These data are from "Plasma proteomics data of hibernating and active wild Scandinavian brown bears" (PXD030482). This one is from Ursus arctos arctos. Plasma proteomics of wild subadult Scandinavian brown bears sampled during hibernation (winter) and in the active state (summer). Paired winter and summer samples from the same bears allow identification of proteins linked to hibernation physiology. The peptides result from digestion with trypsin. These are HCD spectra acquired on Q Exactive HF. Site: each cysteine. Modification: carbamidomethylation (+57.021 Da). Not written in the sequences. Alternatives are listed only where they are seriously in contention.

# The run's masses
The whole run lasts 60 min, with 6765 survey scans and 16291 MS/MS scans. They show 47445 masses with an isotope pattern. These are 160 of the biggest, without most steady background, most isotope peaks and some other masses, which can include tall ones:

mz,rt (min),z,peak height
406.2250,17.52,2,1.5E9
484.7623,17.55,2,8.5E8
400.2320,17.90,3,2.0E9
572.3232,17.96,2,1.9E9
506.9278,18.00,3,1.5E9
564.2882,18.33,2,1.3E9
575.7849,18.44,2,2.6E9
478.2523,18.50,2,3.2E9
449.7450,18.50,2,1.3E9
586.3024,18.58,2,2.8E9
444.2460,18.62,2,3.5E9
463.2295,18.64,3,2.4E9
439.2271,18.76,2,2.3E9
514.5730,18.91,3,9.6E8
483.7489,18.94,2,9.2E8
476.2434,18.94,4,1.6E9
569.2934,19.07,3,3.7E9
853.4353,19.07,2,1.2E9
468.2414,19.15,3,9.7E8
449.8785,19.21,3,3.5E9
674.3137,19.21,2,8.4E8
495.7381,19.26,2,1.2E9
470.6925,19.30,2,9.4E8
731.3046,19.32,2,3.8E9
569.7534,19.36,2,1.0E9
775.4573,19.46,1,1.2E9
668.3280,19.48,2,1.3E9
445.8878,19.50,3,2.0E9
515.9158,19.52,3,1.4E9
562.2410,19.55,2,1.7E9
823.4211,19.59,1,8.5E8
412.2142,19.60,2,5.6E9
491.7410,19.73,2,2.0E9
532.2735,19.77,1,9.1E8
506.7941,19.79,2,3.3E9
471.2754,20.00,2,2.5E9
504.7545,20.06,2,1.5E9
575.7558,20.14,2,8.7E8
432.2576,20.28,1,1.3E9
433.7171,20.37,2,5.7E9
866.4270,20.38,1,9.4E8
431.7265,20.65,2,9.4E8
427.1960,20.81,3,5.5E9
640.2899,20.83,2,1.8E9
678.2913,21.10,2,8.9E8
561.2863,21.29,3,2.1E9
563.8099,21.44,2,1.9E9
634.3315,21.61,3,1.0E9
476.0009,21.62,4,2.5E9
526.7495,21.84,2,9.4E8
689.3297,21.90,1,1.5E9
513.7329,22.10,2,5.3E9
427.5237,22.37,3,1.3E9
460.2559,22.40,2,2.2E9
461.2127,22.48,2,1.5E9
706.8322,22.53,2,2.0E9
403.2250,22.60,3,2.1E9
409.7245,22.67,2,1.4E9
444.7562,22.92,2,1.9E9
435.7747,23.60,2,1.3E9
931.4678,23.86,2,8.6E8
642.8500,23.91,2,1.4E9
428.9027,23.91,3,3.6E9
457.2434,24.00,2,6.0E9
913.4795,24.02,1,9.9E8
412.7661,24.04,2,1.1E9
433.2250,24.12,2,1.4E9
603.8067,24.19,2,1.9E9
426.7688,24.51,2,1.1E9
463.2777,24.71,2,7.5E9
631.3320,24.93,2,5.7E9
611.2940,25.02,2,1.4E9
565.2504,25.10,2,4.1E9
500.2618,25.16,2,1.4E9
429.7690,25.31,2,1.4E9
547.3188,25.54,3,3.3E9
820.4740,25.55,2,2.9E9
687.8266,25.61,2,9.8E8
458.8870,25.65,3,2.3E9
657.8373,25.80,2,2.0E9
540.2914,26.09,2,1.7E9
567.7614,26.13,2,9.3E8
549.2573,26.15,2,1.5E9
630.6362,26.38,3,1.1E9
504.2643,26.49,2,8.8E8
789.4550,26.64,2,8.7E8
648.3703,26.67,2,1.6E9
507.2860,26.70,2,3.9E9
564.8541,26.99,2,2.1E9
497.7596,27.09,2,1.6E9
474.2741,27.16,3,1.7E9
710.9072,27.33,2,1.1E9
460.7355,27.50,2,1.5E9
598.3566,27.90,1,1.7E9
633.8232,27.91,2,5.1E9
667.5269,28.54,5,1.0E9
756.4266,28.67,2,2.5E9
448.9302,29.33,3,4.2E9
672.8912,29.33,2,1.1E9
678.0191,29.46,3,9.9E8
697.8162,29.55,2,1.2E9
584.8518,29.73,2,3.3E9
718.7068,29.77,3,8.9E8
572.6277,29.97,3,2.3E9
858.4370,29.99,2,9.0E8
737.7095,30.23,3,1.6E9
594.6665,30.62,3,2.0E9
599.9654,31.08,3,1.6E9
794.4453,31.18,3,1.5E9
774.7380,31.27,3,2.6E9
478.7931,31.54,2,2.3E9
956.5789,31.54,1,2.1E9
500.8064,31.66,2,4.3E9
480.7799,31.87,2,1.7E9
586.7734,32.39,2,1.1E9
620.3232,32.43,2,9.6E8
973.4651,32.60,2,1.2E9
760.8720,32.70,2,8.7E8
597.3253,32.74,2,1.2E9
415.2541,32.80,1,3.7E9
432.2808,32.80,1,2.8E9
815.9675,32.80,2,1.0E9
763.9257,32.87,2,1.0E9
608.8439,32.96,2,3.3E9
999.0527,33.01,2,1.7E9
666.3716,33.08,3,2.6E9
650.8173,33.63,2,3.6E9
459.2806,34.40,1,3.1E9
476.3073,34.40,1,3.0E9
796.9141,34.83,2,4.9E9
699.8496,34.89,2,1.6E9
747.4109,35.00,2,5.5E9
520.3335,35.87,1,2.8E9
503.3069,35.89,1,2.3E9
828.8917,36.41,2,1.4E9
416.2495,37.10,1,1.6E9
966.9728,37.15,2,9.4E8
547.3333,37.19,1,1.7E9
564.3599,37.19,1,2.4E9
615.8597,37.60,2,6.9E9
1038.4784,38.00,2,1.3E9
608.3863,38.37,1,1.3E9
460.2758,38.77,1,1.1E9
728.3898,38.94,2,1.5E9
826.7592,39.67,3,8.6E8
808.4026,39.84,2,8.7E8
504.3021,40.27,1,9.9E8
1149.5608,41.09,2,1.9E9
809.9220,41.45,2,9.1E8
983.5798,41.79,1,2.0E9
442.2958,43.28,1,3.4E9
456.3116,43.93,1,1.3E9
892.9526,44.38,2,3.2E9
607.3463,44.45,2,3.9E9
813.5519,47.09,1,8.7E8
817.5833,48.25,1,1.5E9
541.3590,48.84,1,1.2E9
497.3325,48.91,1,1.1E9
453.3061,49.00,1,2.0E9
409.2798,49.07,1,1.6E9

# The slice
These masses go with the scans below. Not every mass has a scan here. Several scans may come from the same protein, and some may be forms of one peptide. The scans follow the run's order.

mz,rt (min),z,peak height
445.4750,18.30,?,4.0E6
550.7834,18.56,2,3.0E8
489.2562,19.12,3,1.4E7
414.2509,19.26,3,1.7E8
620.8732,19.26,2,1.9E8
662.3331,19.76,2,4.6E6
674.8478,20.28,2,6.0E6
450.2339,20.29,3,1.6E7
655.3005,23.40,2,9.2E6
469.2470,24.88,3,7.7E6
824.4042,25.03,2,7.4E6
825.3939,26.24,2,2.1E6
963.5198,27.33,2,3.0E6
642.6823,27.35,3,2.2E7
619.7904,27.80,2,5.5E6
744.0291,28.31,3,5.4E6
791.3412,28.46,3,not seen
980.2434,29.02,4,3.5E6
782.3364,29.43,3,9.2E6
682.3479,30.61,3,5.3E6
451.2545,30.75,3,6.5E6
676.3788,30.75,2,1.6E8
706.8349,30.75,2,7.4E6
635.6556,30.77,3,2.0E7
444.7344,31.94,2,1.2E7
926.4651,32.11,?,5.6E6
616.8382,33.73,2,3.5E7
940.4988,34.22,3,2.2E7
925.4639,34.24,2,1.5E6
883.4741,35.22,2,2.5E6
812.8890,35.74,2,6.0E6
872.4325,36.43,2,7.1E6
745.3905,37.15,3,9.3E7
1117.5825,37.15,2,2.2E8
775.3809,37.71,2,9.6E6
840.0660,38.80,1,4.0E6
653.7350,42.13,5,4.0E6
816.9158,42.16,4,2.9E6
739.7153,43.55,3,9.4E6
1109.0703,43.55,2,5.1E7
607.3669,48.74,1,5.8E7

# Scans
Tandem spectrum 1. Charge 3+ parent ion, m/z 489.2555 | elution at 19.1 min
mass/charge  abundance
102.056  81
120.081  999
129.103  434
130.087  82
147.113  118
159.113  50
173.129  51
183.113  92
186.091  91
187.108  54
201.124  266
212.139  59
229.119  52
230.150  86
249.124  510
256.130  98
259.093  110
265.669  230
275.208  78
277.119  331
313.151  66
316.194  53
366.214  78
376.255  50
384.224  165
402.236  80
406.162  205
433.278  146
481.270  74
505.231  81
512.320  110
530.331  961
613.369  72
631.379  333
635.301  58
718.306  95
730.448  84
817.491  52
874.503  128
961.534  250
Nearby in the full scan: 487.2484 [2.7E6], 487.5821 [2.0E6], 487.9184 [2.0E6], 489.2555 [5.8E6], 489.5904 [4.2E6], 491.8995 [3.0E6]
First choice: FEEVSGSVTPGTKK
Chance of being right: 0.99
Source protein: Fibrinogen alpha chain (A0A452RFM8, Ursus americanus)
Fragment annotation: y1 (147.113), y2 (275.208), y3 (376.255), y4 (433.278), y5 (530.331), y5²⁺ (265.669), y6 (631.379), y6²⁺ (316.194), y7 (730.448), y9 (874.503), y10 (961.534), y10²⁺ (481.270), b2 (277.119), b3 (406.162), b4 (505.231), y1-H2O (129.103), y1-NH3 (130.087), y5-H2O (512.320), y6-H2O (613.369), b7-H2O (718.306), a2 (249.124), internal-VS-CO (159.113), internal-VT-CO (173.129), internal-VT-H2O (183.113), internal-VS (187.108), internal-VT (201.124), internal-TK-H2O (212.139), internal-EV (229.119), internal-TK (230.150), internal-TPG (256.130), internal-EE (259.093), internal-PGTK (384.224), immonium E (102.056), immonium F (120.081)

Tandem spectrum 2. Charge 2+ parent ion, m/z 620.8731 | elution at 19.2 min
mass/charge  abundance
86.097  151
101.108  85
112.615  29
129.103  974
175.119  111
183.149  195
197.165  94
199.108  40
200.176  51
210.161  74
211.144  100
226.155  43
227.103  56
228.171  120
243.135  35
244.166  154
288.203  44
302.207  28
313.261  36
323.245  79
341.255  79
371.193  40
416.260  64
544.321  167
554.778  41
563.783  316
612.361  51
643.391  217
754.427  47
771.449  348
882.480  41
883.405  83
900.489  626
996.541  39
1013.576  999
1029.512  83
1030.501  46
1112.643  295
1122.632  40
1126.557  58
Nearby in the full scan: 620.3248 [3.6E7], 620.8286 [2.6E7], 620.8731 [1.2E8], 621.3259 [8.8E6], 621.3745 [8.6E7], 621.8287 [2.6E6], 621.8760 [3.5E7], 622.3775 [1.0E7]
First choice: KVIEQVQQIR
Chance of being right: 0.99
Source protein: Fibrinogen alpha chain (A0A452RFM8, Ursus americanus)
Fragment annotation: y1 (175.119), y2 (288.203), y3 (416.260), y4 (544.321), y5 (643.391), y6 (771.449), y7 (900.489), y8 (1013.576), y9 (1112.643), b2 (228.171), b3 (341.255), y6-NH3 (754.427), y7-H2O (882.480), y8-NH3 (996.541), b2-H2O (210.161), b2-NH3 (211.144), b3-H2O (323.245), a1 (101.108), a2 (200.176), a3 (313.261), parent-NH3²⁺ (612.361), internal-IE (243.135), internal-IEQ (371.193), immonium L/I (86.097)

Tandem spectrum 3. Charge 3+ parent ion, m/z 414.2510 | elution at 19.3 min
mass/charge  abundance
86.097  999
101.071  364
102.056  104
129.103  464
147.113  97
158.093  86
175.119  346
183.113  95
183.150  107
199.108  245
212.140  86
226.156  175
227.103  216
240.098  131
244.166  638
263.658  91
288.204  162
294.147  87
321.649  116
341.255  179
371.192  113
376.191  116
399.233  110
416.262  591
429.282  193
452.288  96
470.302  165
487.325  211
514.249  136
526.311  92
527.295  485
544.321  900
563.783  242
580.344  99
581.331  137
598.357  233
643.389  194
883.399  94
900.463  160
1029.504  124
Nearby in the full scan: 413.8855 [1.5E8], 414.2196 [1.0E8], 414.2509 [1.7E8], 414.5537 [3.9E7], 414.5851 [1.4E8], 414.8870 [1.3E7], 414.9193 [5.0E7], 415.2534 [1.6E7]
Same neutral mass as scan 2, at another charge and at about the same time. Recurring here: scan 2's b3, y1, y2, y3, y4 and y5.
First choice: KVIEQVQQIR
Chance of being right: 0.99
Source protein: Fibrinogen alpha chain (A0A452RFM8, Ursus americanus)
Fragment annotation: y1 (175.119), y2 (288.204), y3 (416.262), y4 (544.321), y5 (643.389), b3 (341.255), b4 (470.302), b5 (598.357), y1-NH3 (158.093), y3-NH3 (399.233), y4-H2O (526.311), y4-NH3 (527.295), b4-H2O (452.288), b5-H2O (580.344), b5-NH3 (581.331), internal-IEQ (371.192), immonium L/I (86.097), immonium Q (101.071), immonium E (102.056)

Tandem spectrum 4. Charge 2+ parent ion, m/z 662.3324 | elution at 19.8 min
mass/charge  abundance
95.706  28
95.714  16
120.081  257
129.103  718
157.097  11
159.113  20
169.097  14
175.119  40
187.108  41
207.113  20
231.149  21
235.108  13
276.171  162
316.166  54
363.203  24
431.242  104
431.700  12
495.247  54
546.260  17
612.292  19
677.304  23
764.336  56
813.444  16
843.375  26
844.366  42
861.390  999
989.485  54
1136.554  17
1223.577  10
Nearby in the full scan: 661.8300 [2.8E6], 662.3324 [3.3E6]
First choice: VSFKPSMDQQR selected as M+1
Chance of being right: 0.99
Source protein: Inter-alpha-trypsin inhibitor heavy chain H3 (ITIH3, A0A452RAY4, Ursus americanus)
Fragment annotation: y1 (175.119), y3 (431.242), y4 (546.260), y5 (677.304), y6 (764.336), y7 (861.390), y8 (989.485), y8²⁺ (495.247), y9 (1136.554), y10 (1223.577), y10²⁺ (612.292), b2 (187.108), y7-H2O (843.375), y7-NH3 (844.366), b2-H2O (169.097), b3-H2O (316.166), a2 (159.113), internal-SF-CO (207.113), internal-SF (235.108), internal-FK (276.171), internal-SFK (363.203), immonium F (120.081)

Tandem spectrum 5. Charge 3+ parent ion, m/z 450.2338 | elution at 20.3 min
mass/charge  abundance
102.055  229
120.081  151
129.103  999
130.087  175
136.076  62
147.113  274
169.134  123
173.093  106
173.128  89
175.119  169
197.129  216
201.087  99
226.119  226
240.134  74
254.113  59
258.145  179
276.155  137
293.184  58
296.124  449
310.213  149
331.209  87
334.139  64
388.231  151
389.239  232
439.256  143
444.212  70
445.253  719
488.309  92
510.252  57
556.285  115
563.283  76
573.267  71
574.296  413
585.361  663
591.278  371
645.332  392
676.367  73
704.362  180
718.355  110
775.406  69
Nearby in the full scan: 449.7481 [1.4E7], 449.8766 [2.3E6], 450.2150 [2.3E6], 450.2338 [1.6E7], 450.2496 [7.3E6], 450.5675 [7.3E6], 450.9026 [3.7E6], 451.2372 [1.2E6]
First choice: KEGEFIAEGGGVR
Chance of being right: 0.99
Source protein: Fibrinogen alpha chain (A0A452RFM8, Ursus americanus)
Fragment annotation: y1 (175.119), y3 (331.209), y4 (388.231), y5 (445.253), y6 (574.296), y7 (645.332), b2 (258.145), b4 (444.212), b5 (591.278), b6 (704.362), b7 (775.406), y6-H2O (556.285), b2-H2O (240.134), b5-H2O (573.267), a5 (563.283), a6 (676.367), internal-GEF (334.139), immonium E (102.055), immonium F (120.081)

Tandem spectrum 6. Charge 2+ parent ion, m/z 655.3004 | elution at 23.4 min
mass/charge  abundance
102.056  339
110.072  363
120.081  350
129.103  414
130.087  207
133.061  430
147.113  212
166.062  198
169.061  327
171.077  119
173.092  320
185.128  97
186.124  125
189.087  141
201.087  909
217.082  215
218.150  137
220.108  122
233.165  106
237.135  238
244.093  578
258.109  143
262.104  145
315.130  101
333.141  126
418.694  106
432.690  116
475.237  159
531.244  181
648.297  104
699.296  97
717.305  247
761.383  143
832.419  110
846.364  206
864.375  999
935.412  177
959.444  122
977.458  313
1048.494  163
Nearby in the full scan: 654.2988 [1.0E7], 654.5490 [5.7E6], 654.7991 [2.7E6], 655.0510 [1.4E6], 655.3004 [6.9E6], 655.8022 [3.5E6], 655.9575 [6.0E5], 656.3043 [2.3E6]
First choice: TDGKEGEFIAEGG
Chance of being right: 0.99
Source protein: Fibrinogen alpha chain (A0A452RFM8, Ursus americanus)
Fragment annotation: y2 (133.061), y3 (262.104), y4 (333.141), b2 (217.082), b5 (531.244), b7 (717.305), b8 (864.375), b8²⁺ (432.690), b9 (977.458), b10 (1048.494), y3-H2O (244.093), y4-H2O (315.130), b7-H2O (699.296), b8-H2O (846.364), b9-H2O (959.444), a2 (189.087), internal-AE-CO (173.092), internal-IA (185.128), internal-GK (186.124), internal-AE (201.087), internal-AEG (258.109), immonium E (102.056), immonium F (120.081)

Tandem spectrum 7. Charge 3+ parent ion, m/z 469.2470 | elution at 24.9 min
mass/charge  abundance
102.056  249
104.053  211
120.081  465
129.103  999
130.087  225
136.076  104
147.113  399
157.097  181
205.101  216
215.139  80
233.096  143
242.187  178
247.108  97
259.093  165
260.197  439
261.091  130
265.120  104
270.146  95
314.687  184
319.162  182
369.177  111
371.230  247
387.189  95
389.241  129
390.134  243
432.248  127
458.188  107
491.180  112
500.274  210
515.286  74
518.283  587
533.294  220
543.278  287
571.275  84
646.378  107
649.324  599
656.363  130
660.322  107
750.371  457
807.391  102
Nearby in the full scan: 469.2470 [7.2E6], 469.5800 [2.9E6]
First choice: LKEN[Deamidated]GLTMEELK
Chance of being right: 0.90
Source protein: a variant or close relative of Complement component 4 binding protein beta (C4BPB, A0A452S6F2, Ursus americanus)
Fragment annotation: y1 (147.113), y2 (260.197), y3 (389.241), y4 (518.283), y5 (649.324), y6 (750.371), b2 (242.187), b3 (371.230), b5 (543.278), b6 (656.363), y1-H2O (129.103), y1-NH3 (130.087), y4-H2O (500.274), a5 (515.286), internal-TM-CO (205.101), internal-LT (215.139), internal-TM (233.096), internal-EE (259.093), internal-ME (261.091), internal-N[Deamidated]GLT (387.189), internal-MEE (390.134), internal-TMEE (491.180), immonium E (102.056), immonium M (104.053)

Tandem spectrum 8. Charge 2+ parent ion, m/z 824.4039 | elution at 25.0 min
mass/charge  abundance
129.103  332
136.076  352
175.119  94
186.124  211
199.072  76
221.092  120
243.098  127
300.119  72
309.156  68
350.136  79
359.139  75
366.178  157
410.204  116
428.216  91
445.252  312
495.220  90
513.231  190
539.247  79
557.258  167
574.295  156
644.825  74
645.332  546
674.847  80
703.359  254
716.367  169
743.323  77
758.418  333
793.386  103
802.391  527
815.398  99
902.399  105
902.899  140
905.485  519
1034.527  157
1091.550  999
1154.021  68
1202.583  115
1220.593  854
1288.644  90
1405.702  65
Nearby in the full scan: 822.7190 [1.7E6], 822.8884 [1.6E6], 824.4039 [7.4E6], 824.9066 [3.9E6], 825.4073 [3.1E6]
Compared with scan 5, this peptide measures about 299.11 Da heavier. The peaks in common include scan 5's y1, y5, y6 and y7. Moved by the same mass: that scan's b2 to 557.258 (b5 here), b4 to 743.323 (b7 here).
First choice: [Delta:H(2)C(2)]-TDGKEGEFIAEGGGVR
Chance of being right: 0.85
Source protein: Fibrinogen alpha chain (A0A452RFM8, Ursus americanus)
Fragment annotation: y1 (175.119), y5 (445.252), y6 (574.295), y7 (645.332), y8 (758.418), y9 (905.485), y10 (1034.527), y11 (1091.550), y12 (1220.593), y13²⁺ (674.847), y14 (1405.702), y14²⁺ (703.359), b2 (243.098), b3 (300.119), b4 (428.216), b5 (557.258), b7 (743.323), y12-H2O (1202.583), b4-H2O (410.204), b5-H2O (539.247), parent-H2O²⁺ (815.398), internal-GK (186.124)

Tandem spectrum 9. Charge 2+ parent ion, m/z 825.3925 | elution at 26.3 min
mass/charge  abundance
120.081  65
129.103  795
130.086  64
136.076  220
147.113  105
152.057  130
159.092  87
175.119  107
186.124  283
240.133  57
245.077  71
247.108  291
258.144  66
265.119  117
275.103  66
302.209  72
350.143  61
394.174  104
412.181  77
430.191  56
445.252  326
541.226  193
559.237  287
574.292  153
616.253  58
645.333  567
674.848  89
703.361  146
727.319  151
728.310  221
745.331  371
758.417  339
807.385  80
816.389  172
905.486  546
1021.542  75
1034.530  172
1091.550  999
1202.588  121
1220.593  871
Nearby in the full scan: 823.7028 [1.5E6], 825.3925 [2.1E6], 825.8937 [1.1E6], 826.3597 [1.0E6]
Compared with scan 8, this peptide measures about 1.98 Da heavier. The peaks in common include that scan's y7, y8, y9, y10, y11, y12, y13²⁺ and y14²⁺. Moved by the same mass: scan 8's b2 to 245.077, b4 to 430.191, b5 to 559.237.
First choice: [Formyl]-TDGKEGEFIAEGGGVR
Chance of being right: 0.65
Competing matches: T[Formyl]DGKEGEFIAEGGGVR, 0.20
Same sequence; the site is what is uncertain.
Source protein: Fibrinogen alpha chain (A0A452RFM8, Ursus americanus)
Fragment annotation under the best match: y1 (175.119), y5 (445.252), y6 (574.292), y7 (645.333), y8 (758.417), y9 (905.486), y10 (1034.530), y11 (1091.550), y12 (1220.593), y13²⁺ (674.848), y14²⁺ (703.361), b2 (245.077), b4 (430.191), b5 (559.237), b6 (616.253), y12-H2O (1202.588), b4-H2O (412.181), b5-H2O (541.226), parent-H2O²⁺ (816.389), internal-GK (186.124), internal-KE-H2O (240.133), internal-KE (258.144), immonium F (120.081)

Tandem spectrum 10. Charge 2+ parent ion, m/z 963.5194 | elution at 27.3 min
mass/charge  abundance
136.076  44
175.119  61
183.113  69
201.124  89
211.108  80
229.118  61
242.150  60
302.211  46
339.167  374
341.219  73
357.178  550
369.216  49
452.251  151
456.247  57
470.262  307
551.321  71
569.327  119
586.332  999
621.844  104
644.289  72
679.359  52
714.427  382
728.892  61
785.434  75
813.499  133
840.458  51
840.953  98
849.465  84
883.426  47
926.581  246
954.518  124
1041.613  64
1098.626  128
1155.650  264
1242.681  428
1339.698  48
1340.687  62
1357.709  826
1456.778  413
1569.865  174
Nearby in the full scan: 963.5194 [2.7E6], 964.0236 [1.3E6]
First choice: EVQLVDSGGDLVKPGGSLR
Chance of being right: 0.75
Fragment annotation: y1 (175.119), y6 (586.332), y7 (714.427), y8 (813.499), y9 (926.581), y10 (1041.613), y11 (1098.626), y12 (1155.650), y13 (1242.681), y13²⁺ (621.844), y14 (1357.709), y14²⁺ (679.359), y15 (1456.778), y15²⁺ (728.892), y16 (1569.865), y16²⁺ (785.434), y17²⁺ (849.465), b2 (229.118), b3 (357.178), b4 (470.262), b5 (569.327), y14-H2O (1339.698), y17-H2O²⁺ (840.458), y17-NH3²⁺ (840.953), b2-H2O (211.108), b3-H2O (339.167), b4-H2O (452.251), b5-H2O (551.321), a2 (201.124), parent-H2O²⁺ (954.518), internal-QL (242.150), internal-VQL (341.219), internal-QLVD (456.247)

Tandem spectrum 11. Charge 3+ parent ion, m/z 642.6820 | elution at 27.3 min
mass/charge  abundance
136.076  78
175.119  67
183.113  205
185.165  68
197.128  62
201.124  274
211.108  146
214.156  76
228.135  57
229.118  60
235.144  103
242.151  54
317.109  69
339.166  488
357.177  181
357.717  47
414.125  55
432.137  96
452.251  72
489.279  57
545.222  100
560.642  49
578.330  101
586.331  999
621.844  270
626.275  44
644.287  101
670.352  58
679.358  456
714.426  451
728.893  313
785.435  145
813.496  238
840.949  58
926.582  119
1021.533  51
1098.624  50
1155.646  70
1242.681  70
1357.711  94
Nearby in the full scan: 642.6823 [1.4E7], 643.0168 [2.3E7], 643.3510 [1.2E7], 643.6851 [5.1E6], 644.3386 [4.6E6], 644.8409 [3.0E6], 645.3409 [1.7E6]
First choice: EVQLVDSGGDLVKPGGSLR
Chance of being right: 0.75
Fragment annotation: y1 (175.119), y5 (489.279), y6 (586.331), y7 (714.426), y7²⁺ (357.717), y8 (813.496), y9 (926.582), y11 (1098.624), y12 (1155.646), y12²⁺ (578.330), y13 (1242.681), y13²⁺ (621.844), y14 (1357.711), y14²⁺ (679.358), y15²⁺ (728.893), y16²⁺ (785.435), b2 (229.118), b3 (357.177), y14-H2O²⁺ (670.352), y17-NH3²⁺ (840.949), b2-H2O (211.108), b3-H2O (339.166), b4-H2O (452.251), a2 (201.124), internal-QL-CO (214.156), internal-VQ (228.135), internal-QL (242.151), internal-DSGG (317.109)

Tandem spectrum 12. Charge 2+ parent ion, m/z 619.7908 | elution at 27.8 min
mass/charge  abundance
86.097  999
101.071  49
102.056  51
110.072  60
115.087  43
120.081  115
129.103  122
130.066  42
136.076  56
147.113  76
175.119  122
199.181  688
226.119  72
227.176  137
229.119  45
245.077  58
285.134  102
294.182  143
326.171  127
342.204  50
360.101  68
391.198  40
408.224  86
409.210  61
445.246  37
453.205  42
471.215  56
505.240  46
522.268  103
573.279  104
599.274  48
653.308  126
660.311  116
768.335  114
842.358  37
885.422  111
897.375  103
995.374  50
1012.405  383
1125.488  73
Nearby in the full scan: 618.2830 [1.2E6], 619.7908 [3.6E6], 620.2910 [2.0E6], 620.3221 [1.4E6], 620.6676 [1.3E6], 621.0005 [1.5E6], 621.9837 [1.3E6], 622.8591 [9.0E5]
First choice: LLDEDMNNFK
Chance of being right: 0.99
Source protein: Inter-alpha-trypsin inhibitor heavy chain H3 (ITIH3, A0A452RAY4, Ursus americanus)
Fragment annotation: y1 (147.113), y2 (294.182), y3 (408.224), y4 (522.268), y5 (653.308), y6 (768.335), y7 (897.375), y8 (1012.405), y9 (1125.488), b2 (227.176), b3 (342.204), y1-H2O (129.103), y3-NH3 (391.198), y4-NH3 (505.240), y8-NH3 (995.374), a2 (199.181), internal-LD (229.119), internal-DE (245.077), immonium L/I (86.097), immonium E (102.056), immonium F (120.081)
Another precursor seems to contribute: HFWQQDEPQSPWDR (3+), giving y1 (175.119), b2 (285.134), b3 (471.215), y4 (573.279), b4 (599.274), y5 (660.311), b6 (842.358), y7 (885.422)

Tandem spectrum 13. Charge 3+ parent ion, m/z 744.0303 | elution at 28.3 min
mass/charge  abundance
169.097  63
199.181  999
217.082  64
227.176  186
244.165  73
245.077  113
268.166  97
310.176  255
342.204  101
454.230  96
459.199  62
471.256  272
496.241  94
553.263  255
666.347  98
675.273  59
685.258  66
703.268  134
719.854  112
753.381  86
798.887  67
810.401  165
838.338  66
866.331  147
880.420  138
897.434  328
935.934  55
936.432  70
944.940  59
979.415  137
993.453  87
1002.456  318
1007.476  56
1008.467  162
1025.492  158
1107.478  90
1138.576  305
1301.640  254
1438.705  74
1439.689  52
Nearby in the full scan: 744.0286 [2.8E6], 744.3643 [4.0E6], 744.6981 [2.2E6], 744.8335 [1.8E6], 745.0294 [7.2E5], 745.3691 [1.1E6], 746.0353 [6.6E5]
First choice: LIDEYGTHYLQSGSLGGEYK
Chance of being right: 0.99
Source protein: Complement component C7 (C7, A0A452RW50, Ursus americanus)
Fragment annotation: y2 (310.176), y4 (496.241), y5 (553.263), y6 (666.347), y7 (753.381), y8 (810.401), y9 (897.434), y10 (1025.492), y11 (1138.576), y12 (1301.640), y13 (1438.705), y13²⁺ (719.854), y15²⁺ (798.887), y16²⁺ (880.420), y17²⁺ (944.940), y18²⁺ (1002.456), b2 (227.176), b3 (342.204), y10-H2O (1007.476), y10-NH3 (1008.467), y17-H2O²⁺ (935.934), y17-NH3²⁺ (936.432), y18-H2O²⁺ (993.453), a2 (199.181), internal-DE-CO (217.082), internal-DE (245.077), internal-YGTH (459.199)

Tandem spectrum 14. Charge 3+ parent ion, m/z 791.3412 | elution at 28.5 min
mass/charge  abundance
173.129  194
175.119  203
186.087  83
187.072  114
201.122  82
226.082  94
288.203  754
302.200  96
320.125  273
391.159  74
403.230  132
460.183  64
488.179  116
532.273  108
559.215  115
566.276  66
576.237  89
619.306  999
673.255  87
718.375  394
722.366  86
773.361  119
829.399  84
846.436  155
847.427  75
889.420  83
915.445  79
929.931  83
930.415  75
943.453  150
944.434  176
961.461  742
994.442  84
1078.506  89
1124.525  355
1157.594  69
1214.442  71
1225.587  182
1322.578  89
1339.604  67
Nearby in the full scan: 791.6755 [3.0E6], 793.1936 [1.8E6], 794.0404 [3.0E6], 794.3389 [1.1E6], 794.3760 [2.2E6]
First choice: GDFANANNNDNTYS[Formyl]QVSEDLR
Chance of being right: 0.90
Source protein: Fibrinogen alpha chain (A0A452RFM8, Ursus americanus)
Fragment annotation: y1 (175.119), y2 (288.203), y3 (403.230), y4 (532.273), y5 (619.306), y6 (718.375), y7 (846.436), y8 (961.461), y9 (1124.525), y11 (1339.604), b3 (320.125), b4 (391.159), b6 (576.237), y7-NH3 (829.399), y8-H2O (943.453), y8-NH3 (944.434), y11-NH3 (1322.578), b5-NH3 (488.179), b6-NH3 (559.215), b7-NH3 (673.255), internal-AN (186.087)

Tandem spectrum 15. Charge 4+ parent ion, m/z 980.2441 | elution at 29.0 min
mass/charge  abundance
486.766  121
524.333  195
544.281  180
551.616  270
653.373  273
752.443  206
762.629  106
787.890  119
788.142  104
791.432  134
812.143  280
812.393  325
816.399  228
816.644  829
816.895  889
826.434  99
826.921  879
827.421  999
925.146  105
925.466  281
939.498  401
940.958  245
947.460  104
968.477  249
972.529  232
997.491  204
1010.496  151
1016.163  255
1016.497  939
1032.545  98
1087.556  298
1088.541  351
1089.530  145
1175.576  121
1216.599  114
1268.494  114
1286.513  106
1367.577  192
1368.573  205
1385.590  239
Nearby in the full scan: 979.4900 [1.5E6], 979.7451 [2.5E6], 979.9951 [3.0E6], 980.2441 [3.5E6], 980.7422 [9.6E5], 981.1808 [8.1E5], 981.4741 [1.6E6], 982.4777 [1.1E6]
First choice: no confident match

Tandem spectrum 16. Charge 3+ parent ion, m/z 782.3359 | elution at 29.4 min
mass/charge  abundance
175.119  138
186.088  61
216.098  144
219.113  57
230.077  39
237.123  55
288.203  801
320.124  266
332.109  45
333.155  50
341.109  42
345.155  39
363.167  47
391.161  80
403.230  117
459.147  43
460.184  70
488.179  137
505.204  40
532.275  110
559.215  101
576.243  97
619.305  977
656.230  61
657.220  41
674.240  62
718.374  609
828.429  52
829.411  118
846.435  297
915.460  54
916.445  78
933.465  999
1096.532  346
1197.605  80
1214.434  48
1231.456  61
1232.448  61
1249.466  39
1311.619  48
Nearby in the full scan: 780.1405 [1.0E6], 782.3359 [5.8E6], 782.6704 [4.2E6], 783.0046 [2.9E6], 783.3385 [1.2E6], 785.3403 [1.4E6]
First choice: GDFANAN[Deamidated]NNDNTYSQVSEDLR
Chance of being right: 0.45
Competing matches: GDFANANN[Deamidated]NDNTYSQVSEDLR, 0.25; GDFANANNN[Deamidated]DNTYSQVSEDLR, 0.20
Same sequence; the site is what is uncertain.
Source protein: Fibrinogen alpha chain (A0A452RFM8, Ursus americanus)
Fragment annotation under the best match: y1 (175.119), y2 (288.203), y3 (403.230), y4 (532.275), y5 (619.305), y6 (718.374), y7 (846.435), y8 (933.465), y9 (1096.532), y11 (1311.619), b3 (320.124), b4 (391.161), b5 (505.204), b6 (576.243), b12 (1249.466), y7-H2O (828.429), y7-NH3 (829.411), y8-H2O (915.460), y8-NH3 (916.445), b5-NH3 (488.179), b6-NH3 (559.215), b7-NH3 (674.240), b12-H2O (1231.456), b12-NH3 (1232.448), a4 (363.167), internal-AN (186.088), internal-NT (216.098), internal-FA (219.113), internal-N[Deamidated]N (230.077), internal-SED (332.109), internal-FAN (333.155), internal-N[Deamidated]NND (459.147)

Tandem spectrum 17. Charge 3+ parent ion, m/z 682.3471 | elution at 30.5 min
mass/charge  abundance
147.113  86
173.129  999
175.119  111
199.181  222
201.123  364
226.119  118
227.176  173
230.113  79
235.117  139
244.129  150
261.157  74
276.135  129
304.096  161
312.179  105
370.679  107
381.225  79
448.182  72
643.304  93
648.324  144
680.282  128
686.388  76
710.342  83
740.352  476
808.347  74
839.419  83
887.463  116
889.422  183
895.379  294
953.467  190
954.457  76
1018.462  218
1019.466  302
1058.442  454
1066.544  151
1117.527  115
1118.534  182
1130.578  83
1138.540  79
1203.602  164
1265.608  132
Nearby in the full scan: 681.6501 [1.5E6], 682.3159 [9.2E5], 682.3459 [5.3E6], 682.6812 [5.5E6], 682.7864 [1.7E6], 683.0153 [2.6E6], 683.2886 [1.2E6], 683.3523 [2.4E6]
First choice: DGVTQELVHLNVPAMEHR
Chance of being right: 0.99
Source protein: Alpha-1-B glycoprotein (A1BG, A0A452RZP9, Ursus americanus)
Fragment annotation: y1 (175.119), y2 (312.179), y5 (643.304), y6 (740.352), y6²⁺ (370.679), y7 (839.419), y8 (953.467), y9 (1066.544), y10 (1203.602), y15²⁺ (887.463), a3 (244.129)

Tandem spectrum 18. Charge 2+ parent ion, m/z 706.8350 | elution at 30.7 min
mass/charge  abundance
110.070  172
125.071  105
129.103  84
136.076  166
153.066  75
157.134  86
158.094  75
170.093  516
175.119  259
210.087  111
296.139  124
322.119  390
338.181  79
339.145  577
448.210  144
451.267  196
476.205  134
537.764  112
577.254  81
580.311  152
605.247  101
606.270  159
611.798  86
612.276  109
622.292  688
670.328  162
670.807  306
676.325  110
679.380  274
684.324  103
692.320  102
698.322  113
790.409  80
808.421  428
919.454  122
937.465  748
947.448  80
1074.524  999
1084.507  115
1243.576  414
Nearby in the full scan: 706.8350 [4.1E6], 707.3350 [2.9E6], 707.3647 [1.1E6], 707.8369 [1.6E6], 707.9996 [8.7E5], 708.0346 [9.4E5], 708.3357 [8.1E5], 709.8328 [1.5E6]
First choice: unidentified

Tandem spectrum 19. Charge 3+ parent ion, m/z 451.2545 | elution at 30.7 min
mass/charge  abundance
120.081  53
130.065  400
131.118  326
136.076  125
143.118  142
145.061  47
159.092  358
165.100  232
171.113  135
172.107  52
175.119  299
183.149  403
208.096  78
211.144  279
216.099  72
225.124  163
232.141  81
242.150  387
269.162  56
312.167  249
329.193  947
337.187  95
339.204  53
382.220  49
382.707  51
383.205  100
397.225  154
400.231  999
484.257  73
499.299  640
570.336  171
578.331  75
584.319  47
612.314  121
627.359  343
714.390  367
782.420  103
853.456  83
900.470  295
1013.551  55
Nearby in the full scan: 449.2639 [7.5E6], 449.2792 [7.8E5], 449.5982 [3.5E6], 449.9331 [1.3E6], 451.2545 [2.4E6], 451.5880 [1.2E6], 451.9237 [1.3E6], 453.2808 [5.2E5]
First choice: LQPLWSGAVAPGR
Chance of being right: 0.99
Source protein: Alpha-1-B glycoprotein (A1BG, A0A452RZP9, Ursus americanus)
Fragment annotation: y1 (175.119), y2 (232.141), y3 (329.193), y3²⁺ (165.100), y4 (400.231), y5 (499.299), y6 (570.336), y7 (627.359), y8 (714.390), y9 (900.470), y10 (1013.551), b2 (242.150), b3 (339.204), b7 (782.420), b8 (853.456), y3-NH3 (312.167), y4-H2O (382.220), y4-NH3 (383.205), b2-NH3 (225.124), internal-AV-CO (143.118), internal-SG (145.061), internal-AV (171.113), internal-PL-CO (183.149), internal-PL (211.144), internal-SGA (216.099), internal-PLW (397.225), internal-PLWS (484.257), internal-PLWSGA (612.314), immonium W (159.092)

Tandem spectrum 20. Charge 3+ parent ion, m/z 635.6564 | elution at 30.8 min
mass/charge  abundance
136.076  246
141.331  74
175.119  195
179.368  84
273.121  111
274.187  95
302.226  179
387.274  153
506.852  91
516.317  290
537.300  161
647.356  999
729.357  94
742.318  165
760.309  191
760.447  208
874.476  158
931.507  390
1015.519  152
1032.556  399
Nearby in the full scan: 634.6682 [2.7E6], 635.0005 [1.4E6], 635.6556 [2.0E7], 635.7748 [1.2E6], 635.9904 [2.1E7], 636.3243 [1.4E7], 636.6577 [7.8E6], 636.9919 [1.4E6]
First choice: NNKDSNSLTGNIMEIVR
Chance of being right: 0.99
Source protein: Fibrinogen alpha chain (A0A452RFM8, Ursus americanus)
Fragment annotation: y1 (175.119), y2 (274.187), y3 (387.274), y4 (516.317), y5 (647.356), y6 (760.447), y7 (874.476), y8 (931.507), y9 (1032.556), b7 (760.309), y9-NH3 (1015.519), b7-H2O (742.318), internal-TGN (273.121)

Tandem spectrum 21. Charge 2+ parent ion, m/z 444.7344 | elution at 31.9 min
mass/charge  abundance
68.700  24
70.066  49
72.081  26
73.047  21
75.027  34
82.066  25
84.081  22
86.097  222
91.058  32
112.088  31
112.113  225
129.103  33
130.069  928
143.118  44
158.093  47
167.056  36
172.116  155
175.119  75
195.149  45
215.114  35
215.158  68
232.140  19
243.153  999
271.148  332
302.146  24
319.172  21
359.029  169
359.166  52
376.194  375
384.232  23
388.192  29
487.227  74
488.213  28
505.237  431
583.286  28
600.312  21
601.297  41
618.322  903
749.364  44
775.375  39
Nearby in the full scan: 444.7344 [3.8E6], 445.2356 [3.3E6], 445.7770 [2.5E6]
First choice: [Delta:H(2)C(2)]-IMLEGSGR
Chance of being right: 0.85
Source protein: Fibrinogen alpha chain (A0A452RFM8, Ursus americanus)
Fragment annotation: y1 (175.119), y2 (232.140), y3 (319.172), y4 (376.194), y5 (505.237), y6 (618.322), y7 (749.364), b2 (271.148), b3 (384.232), y1-NH3 (158.093), y2-NH3 (215.114), y3-NH3 (302.146), y4-NH3 (359.166), y5-H2O (487.227), y5-NH3 (488.213), y6-H2O (600.312), y6-NH3 (601.297), a1 (112.113), a2 (243.153), immonium L/I (86.097), immonium R-NH3 (112.088)

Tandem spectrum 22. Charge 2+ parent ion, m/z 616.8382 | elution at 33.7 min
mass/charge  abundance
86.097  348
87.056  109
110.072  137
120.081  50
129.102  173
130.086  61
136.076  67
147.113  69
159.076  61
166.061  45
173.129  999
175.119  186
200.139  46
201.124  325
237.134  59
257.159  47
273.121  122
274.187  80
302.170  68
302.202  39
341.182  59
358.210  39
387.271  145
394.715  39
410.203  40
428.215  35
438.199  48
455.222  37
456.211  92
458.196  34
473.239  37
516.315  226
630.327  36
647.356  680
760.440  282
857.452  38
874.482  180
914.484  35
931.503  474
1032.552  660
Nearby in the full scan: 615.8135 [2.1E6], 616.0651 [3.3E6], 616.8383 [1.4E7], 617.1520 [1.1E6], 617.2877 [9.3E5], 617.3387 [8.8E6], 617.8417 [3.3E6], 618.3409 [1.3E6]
Relative to scan 20, the neutral mass is about 672.29 Da lighter. The peaks in common include that scan's y2, y3, y4, y5, y6, y7, y8 and y9.
First choice: SLTGNIMEIVR
Chance of being right: 0.99
Source protein: Fibrinogen alpha chain (A0A452RFM8, Ursus americanus)
Fragment annotation: y1 (175.119), y2 (274.187), y3 (387.271), y4 (516.315), y5 (647.356), y6 (760.440), y7 (874.482), y8 (931.503), y9 (1032.552), b2 (201.124), b3 (302.170), b5 (473.239), y2-NH3 (257.159), y5-NH3 (630.327), y7-NH3 (857.452), y8-NH3 (914.484), b4-H2O (341.182), b5-H2O (455.222), b5-NH3 (456.211), a2 (173.129), internal-TG (159.076), internal-TGN (273.121), immonium L/I (86.097), immonium N (87.056)

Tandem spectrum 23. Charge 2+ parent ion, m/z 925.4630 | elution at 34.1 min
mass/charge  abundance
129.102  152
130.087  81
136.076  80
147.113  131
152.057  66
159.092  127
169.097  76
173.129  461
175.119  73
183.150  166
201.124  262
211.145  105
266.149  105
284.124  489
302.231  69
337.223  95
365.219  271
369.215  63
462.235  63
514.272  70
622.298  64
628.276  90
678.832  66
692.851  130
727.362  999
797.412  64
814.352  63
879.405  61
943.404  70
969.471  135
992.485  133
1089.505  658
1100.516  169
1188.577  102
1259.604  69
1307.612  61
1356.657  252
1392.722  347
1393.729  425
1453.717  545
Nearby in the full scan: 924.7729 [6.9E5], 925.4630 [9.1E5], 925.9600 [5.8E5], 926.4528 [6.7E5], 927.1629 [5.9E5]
First choice: DAPLPPAVPECQLWEK
Chance of being right: 0.99
Source protein: Complement component C7 (C7, A0A452RW50, Ursus americanus)
Fragment annotation: y1 (147.113), y3 (462.235), y8 (1089.505), y9 (1188.577), y10 (1259.604), y11 (1356.657), y11²⁺ (678.832), y12 (1453.717), y12²⁺ (727.362), b3 (284.124), y1-H2O (129.102), y1-NH3 (130.087), internal-AP (169.097), internal-PL-CO (183.150), internal-PL (211.145), internal-PPA (266.149), internal-PPAV (365.219), internal-PECQL (628.276), internal-PECQLW (814.352), immonium W (159.092)

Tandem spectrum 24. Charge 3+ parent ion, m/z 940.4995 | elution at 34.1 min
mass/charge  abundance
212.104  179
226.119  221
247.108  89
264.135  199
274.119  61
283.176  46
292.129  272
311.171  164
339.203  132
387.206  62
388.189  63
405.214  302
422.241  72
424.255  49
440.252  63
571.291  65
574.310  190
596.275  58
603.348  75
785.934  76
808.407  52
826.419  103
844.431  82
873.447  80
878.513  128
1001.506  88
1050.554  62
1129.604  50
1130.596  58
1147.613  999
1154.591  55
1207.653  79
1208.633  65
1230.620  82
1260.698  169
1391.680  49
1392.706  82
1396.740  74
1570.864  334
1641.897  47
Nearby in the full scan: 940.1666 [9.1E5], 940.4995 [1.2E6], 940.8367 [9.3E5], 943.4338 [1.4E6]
First choice: QYLPQLTMTTAPNVLPGDFKSQLQK selected as M+1
Chance of being right: 0.90
Source protein: Fibrinogen alpha chain (A0A452RFM8, Ursus americanus)
Fragment annotation: y5 (603.348), y7 (878.513), y9 (1050.554), y10 (1147.613), y10²⁺ (574.310), y11 (1260.698), y14 (1570.864), y14²⁺ (785.934), y15 (1641.897), y22²⁺ (1207.653), b2 (292.129), b3 (405.214), y10-H2O (1129.604), y10-NH3 (1130.596), b2-H2O (274.119), b3-H2O (387.206), b3-NH3 (388.189), b11-H2O (1230.620), a2 (264.135), internal-PN (212.104), internal-PQ (226.119), internal-PNV (311.171), internal-LPQ (339.203), internal-PNVL (424.255), internal-PQLT (440.252), internal-PQLTM (571.291)

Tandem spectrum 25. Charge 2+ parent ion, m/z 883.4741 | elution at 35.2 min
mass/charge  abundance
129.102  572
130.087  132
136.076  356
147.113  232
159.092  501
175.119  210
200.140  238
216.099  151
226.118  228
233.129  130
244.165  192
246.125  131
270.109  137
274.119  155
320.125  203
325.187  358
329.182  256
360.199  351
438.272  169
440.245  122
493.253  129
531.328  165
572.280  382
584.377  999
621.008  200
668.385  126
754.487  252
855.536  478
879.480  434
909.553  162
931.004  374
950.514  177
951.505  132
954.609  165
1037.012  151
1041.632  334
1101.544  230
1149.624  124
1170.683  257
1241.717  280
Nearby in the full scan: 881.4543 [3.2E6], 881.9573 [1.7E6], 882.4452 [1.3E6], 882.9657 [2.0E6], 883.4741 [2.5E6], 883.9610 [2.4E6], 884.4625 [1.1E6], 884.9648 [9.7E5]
First choice: YSSWAESVTGLPQVIK selected as M+1
Chance of being right: 0.90
Source protein: Complement component C7 (C7, A0A452RW50, Ursus americanus)
Fragment annotation: y1 (147.113), y5 (584.377), y7 (754.487), y8 (855.536), y9 (954.609), y10 (1041.632), y11 (1170.683), y12 (1241.717), y1-H2O (129.102), y1-NH3 (130.087), b3-H2O (320.125), internal-PQ (226.118), internal-SW-CO (246.125), internal-SW (274.119), internal-PQV (325.187), internal-LPQV (438.272), immonium Y (136.076), immonium W (159.092)

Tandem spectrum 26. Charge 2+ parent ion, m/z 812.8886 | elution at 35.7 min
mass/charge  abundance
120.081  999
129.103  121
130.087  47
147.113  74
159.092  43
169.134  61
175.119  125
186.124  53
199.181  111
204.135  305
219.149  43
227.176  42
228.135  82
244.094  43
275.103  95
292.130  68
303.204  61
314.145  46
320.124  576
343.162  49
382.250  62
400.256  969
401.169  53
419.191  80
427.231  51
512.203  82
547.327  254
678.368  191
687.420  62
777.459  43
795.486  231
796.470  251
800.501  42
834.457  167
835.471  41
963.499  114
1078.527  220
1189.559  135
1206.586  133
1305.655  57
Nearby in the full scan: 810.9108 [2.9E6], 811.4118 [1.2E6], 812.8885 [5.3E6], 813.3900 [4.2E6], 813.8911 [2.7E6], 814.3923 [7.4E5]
First choice: DGFVQDEGVMFPVGK
Chance of being right: 0.99
Source protein: Complement component C7 (C7, A0A452RW50, Ursus americanus)
Fragment annotation: y1 (147.113), y2 (204.135), y3 (303.204), y4 (400.256), y5 (547.327), y6 (678.368), y8 (834.457), y9 (963.499), y10 (1078.527), y11 (1206.586), y12 (1305.655), b3 (320.124), b4 (419.191), y1-H2O (129.103), y1-NH3 (130.087), y2-H2O (186.124), y11-NH3 (1189.559), a3 (292.130), internal-VQ (228.135), internal-QD (244.094), internal-VQD (343.162), internal-DEGV (401.169), immonium F (120.081)

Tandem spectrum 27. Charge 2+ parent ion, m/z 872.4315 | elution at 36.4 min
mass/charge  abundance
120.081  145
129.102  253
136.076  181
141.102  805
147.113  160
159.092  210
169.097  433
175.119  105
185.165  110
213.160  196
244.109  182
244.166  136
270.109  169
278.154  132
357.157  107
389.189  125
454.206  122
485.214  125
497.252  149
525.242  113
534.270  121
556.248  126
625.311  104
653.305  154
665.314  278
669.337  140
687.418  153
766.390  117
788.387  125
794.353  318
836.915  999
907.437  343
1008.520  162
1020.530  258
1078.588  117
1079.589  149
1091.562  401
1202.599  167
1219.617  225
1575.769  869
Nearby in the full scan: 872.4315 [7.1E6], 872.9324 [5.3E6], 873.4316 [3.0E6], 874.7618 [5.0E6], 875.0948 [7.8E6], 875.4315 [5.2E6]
First choice: APP[Oxidation]GWQALLEMQQMK
Chance of being right: 0.65
Competing matches: APPGW[Oxidation]QALLEMQQMK, 0.05
Same sequence; the site is what is uncertain.
Source protein: Fibrinogen alpha chain (A0A452RFM8, Ursus americanus), if the peptide is right
Fragment annotation under the best match: y1 (147.113), y2 (278.154), y4 (534.270), y5 (665.314), y6 (794.353), y7 (907.437), y8 (1020.530), y9 (1091.562), y10 (1219.617), y13 (1575.769), y13²⁺ (788.387), y14²⁺ (836.915), b2 (169.097), b5 (525.242), b6 (653.305), y1-H2O (129.102), y3-NH3 (389.189), y10-NH3 (1202.599), a2 (141.102), a5 (497.252), a6 (625.311), internal-GW (244.109), internal-P[Oxidation]GW (357.157), internal-PP[Oxidation]GW (454.206), internal-P[Oxidation]GWQ (485.214), internal-P[Oxidation]GWQA (556.248), internal-P[Oxidation]GWQAL (669.337), immonium W (159.092)

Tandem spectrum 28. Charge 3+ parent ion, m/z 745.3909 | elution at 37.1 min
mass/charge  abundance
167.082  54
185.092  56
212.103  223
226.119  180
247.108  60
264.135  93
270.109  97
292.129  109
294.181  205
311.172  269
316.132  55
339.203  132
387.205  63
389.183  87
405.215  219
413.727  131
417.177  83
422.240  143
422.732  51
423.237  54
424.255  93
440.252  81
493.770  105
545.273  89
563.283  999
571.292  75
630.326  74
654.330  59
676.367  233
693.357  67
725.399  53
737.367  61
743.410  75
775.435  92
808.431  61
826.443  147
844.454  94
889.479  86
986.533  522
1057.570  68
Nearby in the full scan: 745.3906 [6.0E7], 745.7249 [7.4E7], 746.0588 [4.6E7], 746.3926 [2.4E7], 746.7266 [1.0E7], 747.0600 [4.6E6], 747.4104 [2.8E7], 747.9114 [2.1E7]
First choice: QYLPQLTMTTAPNVLPGDFK
Chance of being right: 0.99
Source protein: Fibrinogen alpha chain (A0A452RFM8, Ursus americanus)
Fragment annotation: y2 (294.181), y5 (563.283), y6 (676.367), y7 (775.435), y8 (889.479), y9 (986.533), y9²⁺ (493.770), y10 (1057.570), b2 (292.129), b3 (405.215), b5 (630.326), b6 (743.410), b7 (844.454), y5-H2O (545.273), b3-H2O (387.205), b6-H2O (725.399), b7-H2O (826.443), a2 (264.135), internal-PN (212.103), internal-PQ (226.119), internal-PGD (270.109), internal-PNV (311.172), internal-LPQ (339.203), internal-PGDF (417.177), internal-PNVL (424.255), internal-PQLT (440.252), internal-PQLTM (571.292)

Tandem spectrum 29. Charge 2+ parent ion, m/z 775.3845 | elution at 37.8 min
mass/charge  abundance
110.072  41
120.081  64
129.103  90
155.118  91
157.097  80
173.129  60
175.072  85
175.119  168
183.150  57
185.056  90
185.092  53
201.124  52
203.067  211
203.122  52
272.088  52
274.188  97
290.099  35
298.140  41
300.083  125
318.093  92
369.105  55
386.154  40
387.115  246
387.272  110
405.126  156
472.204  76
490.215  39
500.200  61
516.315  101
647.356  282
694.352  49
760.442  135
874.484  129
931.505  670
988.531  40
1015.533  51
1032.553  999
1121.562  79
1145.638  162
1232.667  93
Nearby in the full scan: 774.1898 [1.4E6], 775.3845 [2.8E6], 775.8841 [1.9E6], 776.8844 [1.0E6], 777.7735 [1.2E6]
Against scan 22, the neutral mass is about 317.09 Da heavier. Shared peaks include scan 22's y2, y3, y4, y5, y6, y7, y8 and y9.
First choice: DSN[Deamidated]SLTGNIMEIVR
Chance of being right: 0.99
Source protein: Fibrinogen alpha chain (A0A452RFM8, Ursus americanus)
Fragment annotation: y1 (175.119), y2 (274.188), y3 (387.272), y4 (516.315), y5 (647.356), y6 (760.442), y7 (874.484), y8 (931.505), y9 (1032.553), y10 (1145.638), y11 (1232.667), b2 (203.067), b3 (318.093), b4 (405.126), y9-NH3 (1015.533), b2-H2O (185.056), b3-H2O (300.083), b4-H2O (387.115), b5-H2O (500.200), a2 (175.072), a3 (290.099), internal-SL-CO (173.129), internal-SL (201.124)

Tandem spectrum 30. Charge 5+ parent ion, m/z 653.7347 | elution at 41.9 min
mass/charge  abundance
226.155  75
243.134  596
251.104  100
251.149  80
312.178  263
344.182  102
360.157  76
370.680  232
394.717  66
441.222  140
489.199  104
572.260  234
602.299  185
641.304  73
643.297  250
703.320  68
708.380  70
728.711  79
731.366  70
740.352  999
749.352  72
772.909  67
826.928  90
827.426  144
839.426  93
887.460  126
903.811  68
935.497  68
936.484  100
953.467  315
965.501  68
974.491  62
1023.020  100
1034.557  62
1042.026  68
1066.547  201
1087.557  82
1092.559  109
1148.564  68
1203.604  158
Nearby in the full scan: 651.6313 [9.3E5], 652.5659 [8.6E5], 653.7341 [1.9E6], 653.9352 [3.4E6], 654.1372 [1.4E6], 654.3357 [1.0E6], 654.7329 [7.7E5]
Compared with scan 17, the neutral mass is about 1219.62 Da heavier. Recurring here: that scan's y5, y6, y6²⁺, y7, y8, y9, y10 and y15²⁺.
First choice: LETPDFELFKDGVTQELVHLNVPAMEHR
Chance of being right: 0.99
Source protein: Alpha-1-B glycoprotein (A1BG, A0A452RZP9, Ursus americanus)
Fragment annotation: y2 (312.178), y3 (441.222), y4 (572.260), y5 (643.297), y6 (740.352), y6²⁺ (370.680), y7 (839.426), y8 (953.467), y9 (1066.547), y10 (1203.604), y10²⁺ (602.299), y12²⁺ (708.380), y13²⁺ (772.909), y15²⁺ (887.460), y17²⁺ (965.501), y18²⁺ (1023.020), y23³⁺ (903.811), y25³⁺ (974.491), b2 (243.134), b3 (344.182), b6 (703.320), internal-HL (251.149), internal-PDF (360.157), internal-PDFE (489.199), internal-PDFELF (749.352)

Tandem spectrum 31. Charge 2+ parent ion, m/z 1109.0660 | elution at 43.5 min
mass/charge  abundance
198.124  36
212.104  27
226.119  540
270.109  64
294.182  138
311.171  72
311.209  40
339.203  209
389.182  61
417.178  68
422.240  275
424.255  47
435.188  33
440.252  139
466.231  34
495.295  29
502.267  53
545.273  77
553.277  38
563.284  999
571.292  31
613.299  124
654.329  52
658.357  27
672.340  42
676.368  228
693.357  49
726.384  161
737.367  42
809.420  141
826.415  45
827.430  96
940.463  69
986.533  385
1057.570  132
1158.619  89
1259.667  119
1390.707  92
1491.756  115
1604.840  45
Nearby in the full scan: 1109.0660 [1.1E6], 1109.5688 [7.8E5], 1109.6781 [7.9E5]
Relative to scan 28, this peptide measures about 17.03 Da lighter. Shared peaks include that scan's y2, y5, y6, y9 and y10. Moved by the same mass: scan 28's b5 to 613.299, b6 to 726.384, b7 to 827.430.
First choice: [Gln->pyro-Glu]-QYLPQLTMTTAPNVLPGDFK
Chance of being right: 0.99
Source protein: Fibrinogen alpha chain (A0A452RFM8, Ursus americanus)
Fragment annotation: y2 (294.182), y4 (466.231), y5 (563.284), y6 (676.368), y9 (986.533), y10 (1057.570), y11 (1158.619), y12 (1259.667), y13 (1390.707), y14 (1491.756), y15 (1604.840), b5 (613.299), b6 (726.384), b7 (827.430), y5-H2O (545.273), y6-H2O (658.357), b7-H2O (809.420), b8-H2O (940.463), internal-PQ-CO (198.124), internal-PN (212.104), internal-PQ (226.119), internal-PGD (270.109), internal-PNV (311.171), internal-LPQ (339.203), internal-PGDF (417.178), internal-PNVL (424.255), internal-TMTT (435.188), internal-PQLT (440.252), internal-YLPQ (502.267), internal-PQLTM (571.292), internal-PQLTMT (672.340)

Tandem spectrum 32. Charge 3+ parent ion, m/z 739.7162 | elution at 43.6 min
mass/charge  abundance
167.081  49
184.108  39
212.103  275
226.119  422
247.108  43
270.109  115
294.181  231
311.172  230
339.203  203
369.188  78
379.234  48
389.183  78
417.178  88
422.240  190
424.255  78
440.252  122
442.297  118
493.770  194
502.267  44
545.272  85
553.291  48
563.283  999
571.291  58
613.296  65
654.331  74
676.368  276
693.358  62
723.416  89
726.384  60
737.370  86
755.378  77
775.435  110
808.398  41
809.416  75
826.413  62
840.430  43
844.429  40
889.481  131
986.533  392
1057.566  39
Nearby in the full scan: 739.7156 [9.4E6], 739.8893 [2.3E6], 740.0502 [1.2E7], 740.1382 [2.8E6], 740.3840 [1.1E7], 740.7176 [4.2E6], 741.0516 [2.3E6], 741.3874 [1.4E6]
Same neutral mass as scan 31, in a different charge state and at about the same time. Shared peaks include that scan's b5, b6, y2, y5, y6, y9 and y10.
First choice: [Gln->pyro-Glu]-QYLPQLTMTTAPNVLPGDFK
Chance of being right: 0.90
Source protein: Fibrinogen alpha chain (A0A452RFM8, Ursus americanus)
Fragment annotation: y2 (294.181), y5 (563.283), y6 (676.368), y7 (775.435), y8 (889.481), y9 (986.533), y9²⁺ (493.770), y10 (1057.566), b5 (613.296), b6 (726.384), y5-H2O (545.272), y14-H2O²⁺ (737.370), b7-H2O (809.416), a2 (247.108), internal-PN-CO (184.108), internal-PN (212.103), internal-PQ (226.119), internal-PGD (270.109), internal-PNV (311.172), internal-LPQ (339.203), internal-PGDF (417.178), internal-PNVL (424.255), internal-PQLT (440.252), internal-YLPQ (502.267), internal-PQLTM (571.291)

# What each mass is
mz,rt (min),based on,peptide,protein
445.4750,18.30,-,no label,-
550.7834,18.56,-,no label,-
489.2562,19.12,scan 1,FEEVSGSVTPGTKK,Fibrinogen alpha chain (A0A452RFM8)
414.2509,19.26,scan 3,KVIEQVQQIR,Fibrinogen alpha chain (A0A452RFM8)
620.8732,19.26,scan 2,KVIEQVQQIR,Fibrinogen alpha chain (A0A452RFM8)
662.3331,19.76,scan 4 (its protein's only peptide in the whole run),VSFKPSMDQQR selected as M+1,ITIH3 (rests on one peptide)
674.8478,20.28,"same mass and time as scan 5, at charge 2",KEGEFIAEGGGVR,Fibrinogen alpha chain (A0A452RFM8)
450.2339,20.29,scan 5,KEGEFIAEGGGVR,Fibrinogen alpha chain (A0A452RFM8)
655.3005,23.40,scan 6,TDGKEGEFIAEGG,Fibrinogen alpha chain (A0A452RFM8)
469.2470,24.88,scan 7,LKEN[Deamidated]GLTMEELK,a variant or close relative of C4BPB
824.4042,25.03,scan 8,[Delta:H(2)C(2)]-TDGKEGEFIAEGGGVR,Fibrinogen alpha chain (A0A452RFM8)
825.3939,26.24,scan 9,[Formyl]-TDGKEGEFIAEGGGVR (site uncertain),Fibrinogen alpha chain (A0A452RFM8)
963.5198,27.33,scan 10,EVQLVDSGGDLVKPGGSLR (uncertain),-
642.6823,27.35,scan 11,EVQLVDSGGDLVKPGGSLR (uncertain),-
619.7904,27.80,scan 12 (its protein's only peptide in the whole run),LLDEDMNNFK,ITIH3 (rests on one peptide)
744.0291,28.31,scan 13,LIDEYGTHYLQSGSLGGEYK,Complement component C7 (A0A452RW50)
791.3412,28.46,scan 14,GDFANANNNDNTYS[Formyl]QVSEDLR,Fibrinogen alpha chain (A0A452RFM8)
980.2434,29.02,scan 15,no label,-
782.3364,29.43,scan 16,GDFANAN[Deamidated]NNDNTYSQVSEDLR (site uncertain),Fibrinogen alpha chain (A0A452RFM8)
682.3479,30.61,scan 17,DGVTQELVHLNVPAMEHR,A1BG
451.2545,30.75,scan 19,LQPLWSGAVAPGR,A1BG
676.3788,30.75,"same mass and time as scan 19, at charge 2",LQPLWSGAVAPGR,A1BG
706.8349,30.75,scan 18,no label,-
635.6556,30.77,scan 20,NNKDSNSLTGNIMEIVR,Fibrinogen alpha chain (A0A452RFM8)
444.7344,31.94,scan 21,[Delta:H(2)C(2)]-IMLEGSGR,Fibrinogen alpha chain (A0A452RFM8)
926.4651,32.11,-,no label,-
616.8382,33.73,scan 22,SLTGNIMEIVR,Fibrinogen alpha chain (A0A452RFM8)
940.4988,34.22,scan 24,QYLPQLTMTTAPNVLPGDFKSQLQK selected as M+1,Fibrinogen alpha chain (A0A452RFM8)
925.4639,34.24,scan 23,DAPLPPAVPECQLWEK,Complement component C7 (A0A452RW50)
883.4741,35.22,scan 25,YSSWAESVTGLPQVIK selected as M+1,Complement component C7 (A0A452RW50)
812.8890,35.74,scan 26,DGFVQDEGVMFPVGK,Complement component C7 (A0A452RW50)
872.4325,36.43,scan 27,APP[Oxidation]GWQALLEMQQMK (uncertain),"Fibrinogen alpha chain (A0A452RFM8), if the peptide is right"
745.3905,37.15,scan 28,QYLPQLTMTTAPNVLPGDFK,Fibrinogen alpha chain (A0A452RFM8)
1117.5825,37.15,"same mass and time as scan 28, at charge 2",QYLPQLTMTTAPNVLPGDFK,Fibrinogen alpha chain (A0A452RFM8)
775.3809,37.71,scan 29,DSN[Deamidated]SLTGNIMEIVR,Fibrinogen alpha chain (A0A452RFM8)
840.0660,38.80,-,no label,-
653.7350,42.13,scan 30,LETPDFELFKDGVTQELVHLNVPAMEHR,A1BG
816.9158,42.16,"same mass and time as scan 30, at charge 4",LETPDFELFKDGVTQELVHLNVPAMEHR,A1BG
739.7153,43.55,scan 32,[Gln->pyro-Glu]-QYLPQLTMTTAPNVLPGDFK,Fibrinogen alpha chain (A0A452RFM8)
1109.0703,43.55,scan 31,[Gln->pyro-Glu]-QYLPQLTMTTAPNVLPGDFK,Fibrinogen alpha chain (A0A452RFM8)
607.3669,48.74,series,"probably an ethoxylated polymer, one of a series 44.026 Da apart in neutral mass",-

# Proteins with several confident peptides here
- Scans 1, 2, 3, 5, 6, 8, 9, 14, 16, 20, 21, 22, 24, 28, 29, 31 and 32: 12 peptides of Fibrinogen alpha chain (A0A452RFM8, Ursus americanus). These scans cover residues 20-35, 98-135, 144-153, 219-243, 259-266 and 613-626 of its 1064 residues. Scan 27 may belong here too.
- Scans 4 and 12: 2 peptides of Inter-alpha-trypsin inhibitor heavy chain H3 (ITIH3, A0A452RAY4, Ursus americanus). These scans cover residues 224-234 and 507-516 of its 886 residues.
- Scans 13, 23, 25 and 26: 4 peptides of Complement component C7 (C7, A0A452RW50, Ursus americanus). These scans cover residues 195-214, 303-318, 479-493 and 592-607 of its 755 residues.
- Scans 17, 19 and 30: 3 peptides of Alpha-1-B glycoprotein (A1BG, A0A452RZP9, Ursus americanus). These scans cover residues 113-140 and 471-483 of its 565 residues.